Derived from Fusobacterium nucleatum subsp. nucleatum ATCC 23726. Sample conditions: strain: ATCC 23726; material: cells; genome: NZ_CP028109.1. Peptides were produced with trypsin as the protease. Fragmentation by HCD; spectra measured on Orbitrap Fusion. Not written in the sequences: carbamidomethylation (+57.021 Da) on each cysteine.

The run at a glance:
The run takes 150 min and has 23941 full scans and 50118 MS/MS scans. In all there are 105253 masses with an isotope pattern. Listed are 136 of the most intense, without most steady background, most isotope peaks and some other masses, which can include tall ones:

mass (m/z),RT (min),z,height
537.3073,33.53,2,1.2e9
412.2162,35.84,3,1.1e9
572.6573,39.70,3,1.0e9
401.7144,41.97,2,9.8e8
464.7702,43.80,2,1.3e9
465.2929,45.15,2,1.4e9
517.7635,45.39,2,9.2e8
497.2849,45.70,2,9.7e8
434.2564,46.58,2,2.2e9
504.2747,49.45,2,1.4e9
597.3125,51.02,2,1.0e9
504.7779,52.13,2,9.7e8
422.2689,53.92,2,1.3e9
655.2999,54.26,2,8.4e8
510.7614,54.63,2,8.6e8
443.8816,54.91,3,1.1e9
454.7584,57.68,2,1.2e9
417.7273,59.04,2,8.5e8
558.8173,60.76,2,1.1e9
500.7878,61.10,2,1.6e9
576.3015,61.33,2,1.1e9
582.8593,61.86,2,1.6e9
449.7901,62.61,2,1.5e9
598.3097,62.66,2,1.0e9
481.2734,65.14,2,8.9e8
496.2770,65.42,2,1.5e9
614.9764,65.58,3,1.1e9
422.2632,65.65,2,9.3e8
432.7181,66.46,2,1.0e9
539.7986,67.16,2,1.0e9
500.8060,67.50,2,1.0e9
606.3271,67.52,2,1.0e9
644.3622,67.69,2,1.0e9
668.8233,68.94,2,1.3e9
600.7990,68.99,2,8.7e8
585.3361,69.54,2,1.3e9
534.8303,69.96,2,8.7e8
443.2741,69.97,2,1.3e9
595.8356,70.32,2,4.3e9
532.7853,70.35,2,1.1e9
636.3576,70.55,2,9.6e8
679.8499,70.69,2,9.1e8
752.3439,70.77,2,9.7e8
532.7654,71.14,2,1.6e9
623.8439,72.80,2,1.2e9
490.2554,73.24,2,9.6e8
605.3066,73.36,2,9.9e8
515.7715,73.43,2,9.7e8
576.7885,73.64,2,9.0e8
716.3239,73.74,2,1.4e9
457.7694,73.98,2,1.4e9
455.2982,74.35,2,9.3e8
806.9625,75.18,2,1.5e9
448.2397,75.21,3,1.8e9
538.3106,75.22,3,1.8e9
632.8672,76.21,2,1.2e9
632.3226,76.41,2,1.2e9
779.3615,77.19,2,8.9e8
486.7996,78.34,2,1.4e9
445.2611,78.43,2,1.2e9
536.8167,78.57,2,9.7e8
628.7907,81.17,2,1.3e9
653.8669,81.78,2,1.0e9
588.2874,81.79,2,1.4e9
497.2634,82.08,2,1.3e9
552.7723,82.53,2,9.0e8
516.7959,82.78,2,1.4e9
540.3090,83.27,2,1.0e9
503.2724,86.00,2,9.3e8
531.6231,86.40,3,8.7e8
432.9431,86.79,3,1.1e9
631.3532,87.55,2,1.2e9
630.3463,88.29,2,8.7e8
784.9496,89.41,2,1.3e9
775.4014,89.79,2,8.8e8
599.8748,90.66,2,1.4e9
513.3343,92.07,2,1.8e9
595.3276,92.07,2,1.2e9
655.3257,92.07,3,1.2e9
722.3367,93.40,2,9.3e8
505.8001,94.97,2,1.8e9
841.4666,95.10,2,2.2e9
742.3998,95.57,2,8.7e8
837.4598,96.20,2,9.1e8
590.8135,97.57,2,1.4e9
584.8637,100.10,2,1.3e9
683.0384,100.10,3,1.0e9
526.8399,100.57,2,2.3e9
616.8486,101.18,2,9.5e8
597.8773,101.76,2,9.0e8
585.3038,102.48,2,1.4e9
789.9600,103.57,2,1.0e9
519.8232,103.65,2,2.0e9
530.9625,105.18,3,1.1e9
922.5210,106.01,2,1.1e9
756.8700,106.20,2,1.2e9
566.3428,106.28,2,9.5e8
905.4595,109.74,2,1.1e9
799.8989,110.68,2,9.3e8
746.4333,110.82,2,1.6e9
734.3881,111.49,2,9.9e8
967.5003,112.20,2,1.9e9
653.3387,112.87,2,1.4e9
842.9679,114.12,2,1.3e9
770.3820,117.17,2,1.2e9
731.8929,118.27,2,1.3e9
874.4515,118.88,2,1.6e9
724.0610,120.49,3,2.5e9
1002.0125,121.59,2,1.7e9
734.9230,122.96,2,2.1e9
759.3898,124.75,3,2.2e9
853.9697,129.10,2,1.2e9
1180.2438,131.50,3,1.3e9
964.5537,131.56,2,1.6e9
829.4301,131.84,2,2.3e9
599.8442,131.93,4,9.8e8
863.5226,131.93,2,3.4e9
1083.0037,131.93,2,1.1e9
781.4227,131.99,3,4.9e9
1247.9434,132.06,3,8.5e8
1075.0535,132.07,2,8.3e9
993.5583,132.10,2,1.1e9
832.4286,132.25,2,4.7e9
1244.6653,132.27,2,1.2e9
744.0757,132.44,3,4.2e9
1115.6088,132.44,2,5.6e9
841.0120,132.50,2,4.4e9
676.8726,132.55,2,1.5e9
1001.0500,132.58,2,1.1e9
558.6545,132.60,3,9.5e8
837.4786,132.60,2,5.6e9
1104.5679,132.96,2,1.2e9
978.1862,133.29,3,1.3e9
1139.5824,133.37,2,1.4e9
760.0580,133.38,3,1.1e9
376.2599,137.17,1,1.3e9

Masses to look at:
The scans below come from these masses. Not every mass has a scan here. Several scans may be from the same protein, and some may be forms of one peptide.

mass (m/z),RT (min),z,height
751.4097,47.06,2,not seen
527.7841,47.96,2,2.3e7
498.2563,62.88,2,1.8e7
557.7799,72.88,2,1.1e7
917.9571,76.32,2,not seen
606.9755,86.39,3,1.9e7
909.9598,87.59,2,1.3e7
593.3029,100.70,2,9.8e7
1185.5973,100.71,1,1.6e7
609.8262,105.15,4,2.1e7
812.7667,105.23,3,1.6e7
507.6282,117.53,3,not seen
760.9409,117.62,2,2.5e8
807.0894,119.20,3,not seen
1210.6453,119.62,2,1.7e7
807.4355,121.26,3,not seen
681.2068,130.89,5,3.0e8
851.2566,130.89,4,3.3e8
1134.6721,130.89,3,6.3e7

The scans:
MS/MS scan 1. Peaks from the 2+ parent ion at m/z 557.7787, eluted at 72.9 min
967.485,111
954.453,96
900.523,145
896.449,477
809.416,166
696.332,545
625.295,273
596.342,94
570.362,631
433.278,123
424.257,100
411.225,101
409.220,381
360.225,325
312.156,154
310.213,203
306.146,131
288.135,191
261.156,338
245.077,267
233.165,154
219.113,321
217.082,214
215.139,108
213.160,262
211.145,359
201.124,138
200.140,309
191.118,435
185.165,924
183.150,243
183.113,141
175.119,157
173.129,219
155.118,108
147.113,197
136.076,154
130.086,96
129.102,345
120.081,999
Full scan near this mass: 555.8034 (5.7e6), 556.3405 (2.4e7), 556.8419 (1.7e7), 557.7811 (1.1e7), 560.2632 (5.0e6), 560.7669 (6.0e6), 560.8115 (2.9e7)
Ion assignments:
Imm-F	120.081
y1	175.119
a2	191.118
b2	219.113
b3-H2O	288.135
b3	306.146
y3	409.220
y5	625.295
y6	696.332
y7	809.416
y8	896.449
y9	967.485
Candidate sequences: {"FASLATDSFR": "99%"}
Protein: Methyltransferase domain-containing protein (HMPREF0397_1389, D5RDV4)

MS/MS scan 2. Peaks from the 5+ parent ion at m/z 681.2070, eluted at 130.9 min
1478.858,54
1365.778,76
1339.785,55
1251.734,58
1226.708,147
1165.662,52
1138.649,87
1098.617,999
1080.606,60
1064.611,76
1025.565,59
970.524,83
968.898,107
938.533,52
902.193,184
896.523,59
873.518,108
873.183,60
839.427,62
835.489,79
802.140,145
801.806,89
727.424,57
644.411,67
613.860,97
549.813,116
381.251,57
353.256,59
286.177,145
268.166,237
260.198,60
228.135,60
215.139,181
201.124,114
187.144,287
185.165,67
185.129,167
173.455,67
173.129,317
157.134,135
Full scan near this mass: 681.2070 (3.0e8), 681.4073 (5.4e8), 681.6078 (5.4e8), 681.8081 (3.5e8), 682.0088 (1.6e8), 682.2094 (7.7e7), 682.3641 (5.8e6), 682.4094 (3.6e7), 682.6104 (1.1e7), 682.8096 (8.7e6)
Ion assignments:
a2	157.134
internal SL-CO	173.129
b2	185.129
internal TL-CO	187.144
internal SL	201.124
internal TL	215.139
internal IN	228.135
y2	260.198
b3-H2O	268.166
b3	286.177
b4-H2O	381.251
y9²⁺	549.813
y10²⁺	613.860
y5	644.411
y12²⁺	727.424
y20³⁺	801.806
y20³⁺ M+1	802.140
y21³⁺	835.489
y22³⁺	873.183
y22³⁺ M+1	873.518
y15-NH3²⁺	896.523
y23³⁺	902.193
y25³⁺	968.898
y9-H2O	1080.606
y9	1098.617
y10	1226.708
Candidate sequences: {"IATLVSLSLTPLRIDEIINIKPEIDRVEIK": "90%"}
Protein: L-erythro-3,5-diaminohexanoate dehydrogenase (kdd, Q8RHX3)

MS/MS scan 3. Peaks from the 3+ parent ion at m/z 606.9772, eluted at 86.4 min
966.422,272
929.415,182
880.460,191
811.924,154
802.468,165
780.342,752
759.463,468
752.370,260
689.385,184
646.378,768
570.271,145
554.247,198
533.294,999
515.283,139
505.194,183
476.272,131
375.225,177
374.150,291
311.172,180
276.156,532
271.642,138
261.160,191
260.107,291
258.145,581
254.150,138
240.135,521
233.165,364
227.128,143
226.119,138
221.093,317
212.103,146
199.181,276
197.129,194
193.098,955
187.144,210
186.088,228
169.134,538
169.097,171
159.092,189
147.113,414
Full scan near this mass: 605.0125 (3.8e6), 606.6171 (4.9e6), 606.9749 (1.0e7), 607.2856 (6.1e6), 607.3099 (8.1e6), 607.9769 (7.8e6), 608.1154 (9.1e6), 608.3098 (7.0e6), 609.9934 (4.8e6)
Ion assignments:
y1	147.113
internal PV-CO	169.134
internal PV	197.129
internal NP	212.103
y2-H2O	258.145
b2	260.107
y2	276.156
internal NPV	311.172
b3	374.150
y3	375.225
y4	476.272
y5-H2O	515.283
y5	533.294
b5	570.271
y6	646.378
y7	759.463
b10	929.415
Candidate sequences: {"MQNPVTGSGGMLIGTVEK": "99%"}
Protein: L-erythro-3,5-diaminohexanoate dehydrogenase (kdd, Q8RHX3)

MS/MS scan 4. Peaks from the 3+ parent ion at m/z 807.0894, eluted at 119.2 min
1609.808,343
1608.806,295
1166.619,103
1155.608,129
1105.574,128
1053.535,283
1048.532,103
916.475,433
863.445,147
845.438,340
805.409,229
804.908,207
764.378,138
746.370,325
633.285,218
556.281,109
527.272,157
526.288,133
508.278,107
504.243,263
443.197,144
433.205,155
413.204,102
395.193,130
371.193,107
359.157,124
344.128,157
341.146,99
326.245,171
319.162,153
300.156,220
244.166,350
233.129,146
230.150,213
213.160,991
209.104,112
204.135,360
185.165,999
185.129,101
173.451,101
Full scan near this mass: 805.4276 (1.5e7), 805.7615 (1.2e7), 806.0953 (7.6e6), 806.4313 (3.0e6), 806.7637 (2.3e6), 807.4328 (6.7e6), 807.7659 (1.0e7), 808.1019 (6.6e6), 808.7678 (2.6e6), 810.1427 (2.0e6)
Ion assignments: no assignments
Candidate sequences: no reliable match

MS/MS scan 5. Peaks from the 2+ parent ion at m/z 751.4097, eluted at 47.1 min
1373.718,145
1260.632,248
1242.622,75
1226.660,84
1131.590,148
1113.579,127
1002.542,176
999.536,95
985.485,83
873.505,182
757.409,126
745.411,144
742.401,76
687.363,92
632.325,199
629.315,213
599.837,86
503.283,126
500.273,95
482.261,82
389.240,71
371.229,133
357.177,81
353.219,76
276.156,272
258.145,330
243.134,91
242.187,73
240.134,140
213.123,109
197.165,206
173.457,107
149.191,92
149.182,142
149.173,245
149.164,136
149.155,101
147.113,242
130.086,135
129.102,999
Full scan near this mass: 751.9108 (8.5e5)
Ion assignments:
y1-H2O	129.102
y1-NH3	130.086
y1	147.113
b2	242.187
internal IE	243.134
y2-H2O	258.145
y2	276.156
b3-H2O	353.219
internal IEN	357.177
b3	371.229
y3	389.240
b4-H2O	482.261
b4	500.273
y4	503.283
b5	629.315
y5	632.325
y11²⁺	687.363
precursor-H2O²⁺	742.401
y6	745.411
b6	757.409
y7	873.505
b8	999.536
y8	1002.542
b9	1113.579
y9	1131.590
b10	1226.660
y10-H2O	1242.622
y10	1260.632
y11	1373.718
Candidate sequences: {"KIEEEKIENIEK": "99%"}
Protein: Uncharacterized protein (HMPREF0397_1607, D5REH2)

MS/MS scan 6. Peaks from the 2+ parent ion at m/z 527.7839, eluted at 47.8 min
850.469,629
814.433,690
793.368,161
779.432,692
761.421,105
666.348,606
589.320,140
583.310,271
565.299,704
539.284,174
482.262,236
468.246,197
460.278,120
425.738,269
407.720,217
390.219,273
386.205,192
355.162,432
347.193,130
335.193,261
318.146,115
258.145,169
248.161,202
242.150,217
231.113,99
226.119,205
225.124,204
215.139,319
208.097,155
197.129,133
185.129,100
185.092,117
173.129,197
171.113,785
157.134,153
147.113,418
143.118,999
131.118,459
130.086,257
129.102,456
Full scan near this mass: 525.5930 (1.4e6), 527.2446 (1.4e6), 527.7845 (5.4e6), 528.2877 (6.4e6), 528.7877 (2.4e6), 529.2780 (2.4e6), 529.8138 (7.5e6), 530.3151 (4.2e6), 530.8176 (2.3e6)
Ion assignments: no assignments
Candidate sequences: no confident match

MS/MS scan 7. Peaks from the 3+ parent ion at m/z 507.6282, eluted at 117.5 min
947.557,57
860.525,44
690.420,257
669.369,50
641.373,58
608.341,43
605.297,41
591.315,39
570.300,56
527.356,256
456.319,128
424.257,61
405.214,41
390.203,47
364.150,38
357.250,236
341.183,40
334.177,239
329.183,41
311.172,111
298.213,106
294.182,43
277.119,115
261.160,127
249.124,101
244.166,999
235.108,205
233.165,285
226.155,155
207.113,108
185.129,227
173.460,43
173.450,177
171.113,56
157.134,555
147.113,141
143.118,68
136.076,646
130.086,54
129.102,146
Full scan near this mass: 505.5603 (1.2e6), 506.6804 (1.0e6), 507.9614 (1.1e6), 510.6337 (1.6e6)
Ion assignments:
y1-H2O	129.102
y1-NH3	130.086
Imm-Y	136.076
internal GI-CO	143.118
y1	147.113
a2	157.134
internal GI	171.113
b2	185.129
internal YA-CO	207.113
y2-H2O	226.155
internal LF-CO	233.165
internal YA	235.108
y2	244.166
internal FE-CO	249.124
internal LF	261.160
internal FE	277.119
b3	298.213
internal GIY	334.177
y3	357.250
internal FES	364.150
internal LFE	390.203
internal GIYA	405.214
y4	456.319
y5	527.356
y6	690.420
y8	860.525
y9	947.557
Candidate sequences: {"AILFESGIYAVLPK": "99%"}
Protein: L-erythro-3,5-diaminohexanoate dehydrogenase (kdd, Q8RHX3)

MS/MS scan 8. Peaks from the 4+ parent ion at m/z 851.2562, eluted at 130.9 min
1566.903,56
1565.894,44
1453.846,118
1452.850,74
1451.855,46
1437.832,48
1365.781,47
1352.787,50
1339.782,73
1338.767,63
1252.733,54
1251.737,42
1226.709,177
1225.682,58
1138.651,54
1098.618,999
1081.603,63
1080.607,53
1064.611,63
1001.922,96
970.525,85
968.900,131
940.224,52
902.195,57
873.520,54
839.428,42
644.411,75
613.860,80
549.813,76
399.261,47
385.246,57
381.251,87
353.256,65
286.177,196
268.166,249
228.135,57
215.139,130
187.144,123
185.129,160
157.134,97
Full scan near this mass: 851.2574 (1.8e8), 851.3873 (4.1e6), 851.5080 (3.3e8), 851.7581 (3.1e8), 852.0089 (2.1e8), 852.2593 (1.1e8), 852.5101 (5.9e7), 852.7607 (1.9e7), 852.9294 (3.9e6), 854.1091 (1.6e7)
Same neutral mass as scan 2, in a different charge state and at about the same time. The peaks in common include scan 2's b3, y5, y9, y9²⁺, y10, y10²⁺, y23³⁺ and y25³⁺.
Ion assignments:
a2	157.134
b2	185.129
internal TL-CO	187.144
internal TL	215.139
internal IN	228.135
b3-H2O	268.166
b3	286.177
b4-H2O	381.251
internal ATLV	385.246
b4	399.261
y9²⁺	549.813
y10²⁺	613.860
y5	644.411
y23³⁺	902.195
y25³⁺	968.900
y26³⁺	1001.922
y9-H2O	1080.607
y9-H2O M+1	1081.603
y9	1098.618
y10	1226.709
y21²⁺	1252.733
y23²⁺	1352.787
y25²⁺	1452.850
y12	1453.846
Candidate sequences: {"IATLVSLSLTPLRIDEIINIKPEIDRVEIK": "90%"}
Protein: L-erythro-3,5-diaminohexanoate dehydrogenase (kdd, Q8RHX3)

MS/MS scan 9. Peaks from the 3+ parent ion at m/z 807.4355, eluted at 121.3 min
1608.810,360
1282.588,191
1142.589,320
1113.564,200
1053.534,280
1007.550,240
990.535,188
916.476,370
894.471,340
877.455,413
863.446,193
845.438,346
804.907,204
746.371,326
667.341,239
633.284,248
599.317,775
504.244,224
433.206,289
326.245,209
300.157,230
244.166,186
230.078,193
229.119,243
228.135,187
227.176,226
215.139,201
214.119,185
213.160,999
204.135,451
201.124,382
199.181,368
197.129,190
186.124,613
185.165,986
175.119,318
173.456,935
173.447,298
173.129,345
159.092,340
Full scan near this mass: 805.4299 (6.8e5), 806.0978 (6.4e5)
Ion assignments:
a2	185.165
y2-H2O	186.124
y2	204.135
b2	213.160
internal IAD	300.157
b3	326.245
y4	433.206
y5	504.244
y6	633.284
y7	746.371
y15²⁺	804.907
y8	845.438
y9	916.476
y10	1053.534
y15	1608.810
Candidate sequences: {"IVIADATKPMDVLHAVLEANDGK": "99%"}
Protein: a variant or close relative of L-erythro-3,5-diaminohexanoate dehydrogenase (kdd, Q8RHX3)

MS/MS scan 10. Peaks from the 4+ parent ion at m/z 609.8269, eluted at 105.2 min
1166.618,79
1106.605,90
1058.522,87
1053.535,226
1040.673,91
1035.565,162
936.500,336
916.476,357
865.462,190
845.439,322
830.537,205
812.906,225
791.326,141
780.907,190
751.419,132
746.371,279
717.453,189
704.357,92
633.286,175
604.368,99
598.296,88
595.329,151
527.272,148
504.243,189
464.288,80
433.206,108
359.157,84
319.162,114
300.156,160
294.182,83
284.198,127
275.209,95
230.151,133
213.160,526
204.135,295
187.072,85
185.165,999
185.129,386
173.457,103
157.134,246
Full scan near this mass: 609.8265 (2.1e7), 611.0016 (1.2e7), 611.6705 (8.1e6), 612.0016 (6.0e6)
Compared with scan 9, the neutral mass is about 15.99 Da heavier. The peaks in common include scan 9's y2, y4, y5, y6, y7, y8, y9 and y10. Shifted by that mass, divided by the ion's charge: that scan's y15²⁺ to 812.906.
Ion assignments:
internal IA-CO	157.134
internal IA	185.129
a2	185.165
internal AD	187.072
y2	204.135
b2	213.160
internal TK	230.151
internal VIA	284.198
internal IAD	300.156
y3	319.162
internal ADAT	359.157
y4	433.206
y5	504.243
y10²⁺	527.272
y6	633.286
y20³⁺	704.357
y7	746.371
y15-CH4SO²⁺	780.907
y15²⁺	812.906
y8	845.439
y9	916.476
y10	1053.535
y11	1166.618
Candidate sequences: {"IVIADATKPM(+15.99)DVLHAVLEANDGK": "99%"}
Protein: a variant or close relative of L-erythro-3,5-diaminohexanoate dehydrogenase (kdd, Q8RHX3)

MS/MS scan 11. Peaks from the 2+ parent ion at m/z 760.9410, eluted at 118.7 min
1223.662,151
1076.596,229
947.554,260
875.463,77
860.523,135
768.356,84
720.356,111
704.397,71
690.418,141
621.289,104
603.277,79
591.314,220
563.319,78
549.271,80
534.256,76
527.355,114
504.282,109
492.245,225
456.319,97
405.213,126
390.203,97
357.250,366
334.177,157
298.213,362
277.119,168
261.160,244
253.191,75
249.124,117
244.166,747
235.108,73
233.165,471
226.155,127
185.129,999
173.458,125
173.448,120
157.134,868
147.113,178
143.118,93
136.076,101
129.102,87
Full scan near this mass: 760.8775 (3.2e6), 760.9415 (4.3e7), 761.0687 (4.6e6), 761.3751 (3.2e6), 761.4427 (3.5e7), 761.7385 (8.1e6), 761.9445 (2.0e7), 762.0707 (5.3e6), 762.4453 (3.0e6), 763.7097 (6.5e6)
The same neutral mass as scan 7, at another charge. Shared peaks include scan 7's y1, y2, y3, y4, y5, y6, y8 and y9.
Ion assignments:
y1-H2O	129.102
Imm-Y	136.076
y1	147.113
a2	157.134
b2	185.129
y2-H2O	226.155
internal LF-CO	233.165
internal YA	235.108
y2	244.166
internal FE-CO	249.124
internal LF	261.160
internal FE	277.119
b3	298.213
internal GIY	334.177
y3	357.250
internal LFE	390.203
internal GIYA	405.213
y4	456.319
y5	527.355
y6	690.418
y8	860.523
y9	947.554
y10	1076.596
y11	1223.662
Candidate sequences: {"AILFESGIYAVLPK": "99%"}
Protein: L-erythro-3,5-diaminohexanoate dehydrogenase (kdd, Q8RHX3)

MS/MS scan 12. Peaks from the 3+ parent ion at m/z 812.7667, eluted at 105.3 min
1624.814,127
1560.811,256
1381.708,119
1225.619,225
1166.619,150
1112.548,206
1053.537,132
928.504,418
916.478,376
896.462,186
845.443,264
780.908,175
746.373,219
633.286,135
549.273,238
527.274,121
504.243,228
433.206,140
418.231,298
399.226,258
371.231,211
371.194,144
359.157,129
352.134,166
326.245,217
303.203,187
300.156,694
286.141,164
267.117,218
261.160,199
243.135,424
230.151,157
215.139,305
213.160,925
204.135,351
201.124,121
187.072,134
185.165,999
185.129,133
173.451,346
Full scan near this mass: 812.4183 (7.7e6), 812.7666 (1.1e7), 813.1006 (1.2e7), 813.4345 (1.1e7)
Same neutral mass as scan 10, at another charge and at about the same time. Shared peaks include that scan's y5, y6, y7, y8, y9, y10, y10²⁺ and y11.
Ion assignments:
internal IA	185.129
a2	185.165
internal AD	187.072
y2	204.135
b2	213.160
internal TK	230.151
b3	326.245
internal ADAT	359.157
internal IADA	371.194
y4	433.206
y5	504.243
y10²⁺	527.274
y6	633.286
y7	746.373
y8	845.443
y9	916.478
y10	1053.537
y11	1166.619
y15-CH4SO	1560.811
y15	1624.814
Candidate sequences: {"IVIADATKPM(+15.99)DVLHAVLEANDGK": "99%"}
Protein: a variant or close relative of L-erythro-3,5-diaminohexanoate dehydrogenase (kdd, Q8RHX3)
Probable co-eluting peptide: IEGVLSEFTVMDGVK [z=2] - b2 243.135, b3 300.156, y3 303.203, b4 399.226, y4 418.231, y5 549.273, y8 896.462, y11 1225.619, y13 1381.708

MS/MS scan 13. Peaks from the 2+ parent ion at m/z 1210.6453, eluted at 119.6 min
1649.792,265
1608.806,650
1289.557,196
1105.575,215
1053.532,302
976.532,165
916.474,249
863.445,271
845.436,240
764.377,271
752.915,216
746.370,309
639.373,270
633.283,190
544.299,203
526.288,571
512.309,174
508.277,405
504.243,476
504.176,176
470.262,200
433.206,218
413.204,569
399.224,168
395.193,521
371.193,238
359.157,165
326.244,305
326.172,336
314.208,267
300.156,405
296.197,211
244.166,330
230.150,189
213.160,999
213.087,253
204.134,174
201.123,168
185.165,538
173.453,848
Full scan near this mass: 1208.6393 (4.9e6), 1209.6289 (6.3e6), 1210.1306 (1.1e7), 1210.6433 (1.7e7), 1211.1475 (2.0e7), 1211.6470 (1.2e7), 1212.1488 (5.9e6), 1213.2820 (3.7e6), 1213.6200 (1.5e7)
Same neutral mass as scan 9, at another charge, but 2 min earlier. Shared peaks include that scan's y4, y5, y6, y7, y8, y9, y10 and y15.
Ion assignments:
a2	185.165
y2	204.134
b2	213.160
internal IAD	300.156
b3	326.244
internal ADAT	359.157
internal IADA	371.193
internal VIAD	399.224
y4	433.206
y5	504.243
b5	512.309
y6	633.283
y7	746.370
b14²⁺	752.915
y8	845.436
y9	916.474
y10	1053.532
y15	1608.806
Candidate sequences: {"IVIADATKPMDVLHAVLEANDGK": "99%"}
Protein: a variant or close relative of L-erythro-3,5-diaminohexanoate dehydrogenase (kdd, Q8RHX3)

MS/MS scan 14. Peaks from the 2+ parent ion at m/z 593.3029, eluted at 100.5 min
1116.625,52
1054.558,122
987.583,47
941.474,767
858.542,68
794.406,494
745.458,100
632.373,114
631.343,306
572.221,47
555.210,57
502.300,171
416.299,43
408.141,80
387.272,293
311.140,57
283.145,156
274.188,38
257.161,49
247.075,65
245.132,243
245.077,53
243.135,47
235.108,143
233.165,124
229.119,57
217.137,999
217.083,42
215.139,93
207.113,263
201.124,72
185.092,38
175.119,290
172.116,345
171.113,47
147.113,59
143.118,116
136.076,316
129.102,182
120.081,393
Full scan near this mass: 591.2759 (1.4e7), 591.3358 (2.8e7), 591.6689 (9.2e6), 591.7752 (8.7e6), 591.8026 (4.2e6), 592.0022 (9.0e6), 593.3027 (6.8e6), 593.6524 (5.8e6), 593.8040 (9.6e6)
Ion assignments:
Imm-F	120.081
Imm-Y	136.076
y1	175.119
internal DL-CO	201.124
internal ED-CO	217.083
a2	217.137
internal DL	229.119
internal ED	245.077
b2	245.132
y2-NH3	257.161
y2	274.188
internal FY-CO	283.145
internal FY	311.140
y3	387.272
internal YED	408.141
y4	502.300
internal FYED	555.210
y5	631.343
y6	794.406
y7	941.474
y8	1054.558
Candidate sequences: {"MLFYEDLVR": "99%"}
Protein: Uncharacterized protein (HMPREF0397_1607, D5REH2)

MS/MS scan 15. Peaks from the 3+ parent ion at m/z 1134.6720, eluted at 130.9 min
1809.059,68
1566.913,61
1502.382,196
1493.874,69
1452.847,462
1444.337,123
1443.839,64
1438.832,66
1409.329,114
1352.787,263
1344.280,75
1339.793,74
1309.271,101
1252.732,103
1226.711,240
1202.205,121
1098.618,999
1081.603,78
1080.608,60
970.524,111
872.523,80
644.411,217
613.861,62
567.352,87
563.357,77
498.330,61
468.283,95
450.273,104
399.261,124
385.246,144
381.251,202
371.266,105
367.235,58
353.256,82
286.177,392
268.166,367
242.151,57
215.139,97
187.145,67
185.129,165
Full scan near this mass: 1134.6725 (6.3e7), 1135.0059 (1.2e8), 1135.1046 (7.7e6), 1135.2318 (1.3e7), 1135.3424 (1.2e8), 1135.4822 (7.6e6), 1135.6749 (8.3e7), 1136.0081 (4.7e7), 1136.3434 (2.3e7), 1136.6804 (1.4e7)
Same neutral mass as scan 8, in a different charge state and at about the same time. Recurring here: scan 8's b4, y5, y9, y10, y10²⁺, y21²⁺, y23²⁺ and y25²⁺.
Ion assignments:
b2	185.129
internal TL-CO	187.145
internal TL	215.139
b3-H2O	268.166
b3	286.177
a4	371.266
b4-H2O	381.251
internal ATLV	385.246
b4	399.261
internal IKPE	468.283
b5	498.330
b6-H2O	567.352
y10²⁺	613.861
y5	644.411
y7	872.523
y9-H2O	1080.608
y9-H2O M+1	1081.603
y9	1098.618
y20²⁺	1202.205
y10	1226.711
y21²⁺	1252.732
y22²⁺	1309.271
y11	1339.793
y23-NH3²⁺	1344.280
y23²⁺	1352.787
y24²⁺	1409.329
y25-H2O²⁺	1443.839
y25-NH3²⁺	1444.337
y25²⁺	1452.847
y26-NH3²⁺	1493.874
y26²⁺	1502.382
y13	1566.913
y15	1809.059
Candidate sequences: {"IATLVSLSLTPLRIDEIINIKPEIDRVEIK": "99%"}
Protein: L-erythro-3,5-diaminohexanoate dehydrogenase (kdd, Q8RHX3)

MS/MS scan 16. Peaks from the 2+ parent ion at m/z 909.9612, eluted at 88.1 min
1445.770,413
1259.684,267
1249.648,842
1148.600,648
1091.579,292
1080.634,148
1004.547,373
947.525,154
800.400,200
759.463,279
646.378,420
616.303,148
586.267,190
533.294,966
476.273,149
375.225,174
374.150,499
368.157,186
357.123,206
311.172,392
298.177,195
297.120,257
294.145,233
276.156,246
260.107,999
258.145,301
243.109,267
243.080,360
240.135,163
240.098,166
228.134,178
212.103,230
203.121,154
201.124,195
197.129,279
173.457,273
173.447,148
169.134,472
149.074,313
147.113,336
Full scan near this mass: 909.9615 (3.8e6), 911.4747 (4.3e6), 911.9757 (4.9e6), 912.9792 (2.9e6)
The same neutral mass as scan 3, at another charge, but 2 min later. Recurring here: that scan's b3, y1, y2, y3, y4, y5, y6 and y7.
Ion assignments:
y1	147.113
internal PV-CO	169.134
internal PV	197.129
internal VT	201.124
internal NP	212.103
b2-NH3	243.080
internal QN	243.109
y2-H2O	258.145
b2	260.107
y2	276.156
internal PVT	298.177
internal NPV	311.172
b3-NH3	357.123
b3	374.150
y3	375.225
y4	476.273
y5	533.294
y6	646.378
y7	759.463
y9	947.525
y10	1004.547
y11	1091.579
y12	1148.600
y13	1249.648
y15	1445.770
Candidate sequences: {"MQNPVTGSGGMLIGTVEK": "99%"}
Protein: L-erythro-3,5-diaminohexanoate dehydrogenase (kdd, Q8RHX3)

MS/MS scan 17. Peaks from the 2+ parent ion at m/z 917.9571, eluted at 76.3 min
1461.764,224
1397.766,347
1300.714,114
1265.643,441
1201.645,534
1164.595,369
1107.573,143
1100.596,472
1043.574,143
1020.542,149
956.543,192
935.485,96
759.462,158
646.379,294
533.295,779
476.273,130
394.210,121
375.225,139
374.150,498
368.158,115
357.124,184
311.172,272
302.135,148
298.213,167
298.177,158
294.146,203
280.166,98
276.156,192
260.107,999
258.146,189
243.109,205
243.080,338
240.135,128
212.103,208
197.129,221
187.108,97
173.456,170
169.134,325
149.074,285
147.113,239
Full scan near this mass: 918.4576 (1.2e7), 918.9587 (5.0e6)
Against scan 3, this peptide measures about 15.99 Da heavier. Shared peaks include scan 3's b3, y1, y2, y3, y4, y5, y6 and y7.
Ion assignments:
y1	147.113
internal PV-CO	169.134
internal PV	197.129
internal NP	212.103
b2-NH3	243.080
internal QN	243.109
y2-H2O	258.146
b2	260.107
y2	276.156
internal PVT-H2O	280.166
internal PVT	298.177
internal NPV	311.172
b3-NH3	357.124
b3	374.150
y3	375.225
y4	476.273
y5	533.295
y6	646.379
y7	759.462
y10-CH4SO	956.543
y10	1020.542
y11-CH4SO	1043.574
y12-CH4SO	1100.596
y11	1107.573
y12	1164.595
y13-CH4SO	1201.645
y13	1265.643
y14-CH4SO	1300.714
y15-CH4SO	1397.766
y15	1461.764
Candidate sequences: {"MQNPVTGSGGM(+15.99)LIGTVEK": "99%"}
Protein: L-erythro-3,5-diaminohexanoate dehydrogenase (kdd, Q8RHX3)

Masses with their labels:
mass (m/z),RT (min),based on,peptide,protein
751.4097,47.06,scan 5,KIEEEKIENIEK,Uncharacterized protein (D5REH2)
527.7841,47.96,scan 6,unknown,-
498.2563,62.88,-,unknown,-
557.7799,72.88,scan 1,FASLATDSFR,Methyltransferase domain-containing protein (D5RDV4)
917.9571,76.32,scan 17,MQNPVTGSGGM(+15.99)LIGTVEK,kdd
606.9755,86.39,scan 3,MQNPVTGSGGMLIGTVEK,kdd
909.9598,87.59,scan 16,MQNPVTGSGGMLIGTVEK,kdd
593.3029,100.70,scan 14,MLFYEDLVR,Uncharacterized protein (D5REH2)
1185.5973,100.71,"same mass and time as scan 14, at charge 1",MLFYEDLVR,Uncharacterized protein (D5REH2)
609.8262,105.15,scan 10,IVIADATKPM(+15.99)DVLHAVLEANDGK,a variant or close relative of kdd
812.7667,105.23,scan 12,IVIADATKPM(+15.99)DVLHAVLEANDGK,a variant or close relative of kdd
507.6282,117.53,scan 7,AILFESGIYAVLPK,kdd
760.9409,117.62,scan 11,AILFESGIYAVLPK,kdd
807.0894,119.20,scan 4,unknown,-
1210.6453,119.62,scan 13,IVIADATKPMDVLHAVLEANDGK,a variant or close relative of kdd
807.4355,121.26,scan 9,IVIADATKPMDVLHAVLEANDGK,a variant or close relative of kdd
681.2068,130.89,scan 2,IATLVSLSLTPLRIDEIINIKPEIDRVEIK,kdd
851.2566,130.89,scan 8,IATLVSLSLTPLRIDEIINIKPEIDRVEIK,kdd
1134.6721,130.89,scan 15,IATLVSLSLTPLRIDEIINIKPEIDRVEIK,kdd

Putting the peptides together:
- Scans 2, 3, 7, 8, 9, 10, 11, 12, 13, 15, 16 and 17: 4 peptides of L-erythro-3,5-diaminohexanoate dehydrogenase (kdd, Q8RHX3) or of its close relatives.
- Scans 5 and 14: 2 peptides of Uncharacterized protein (HMPREF0397_1607, D5REH2). These scans cover residues 1-21 of its 161 residues.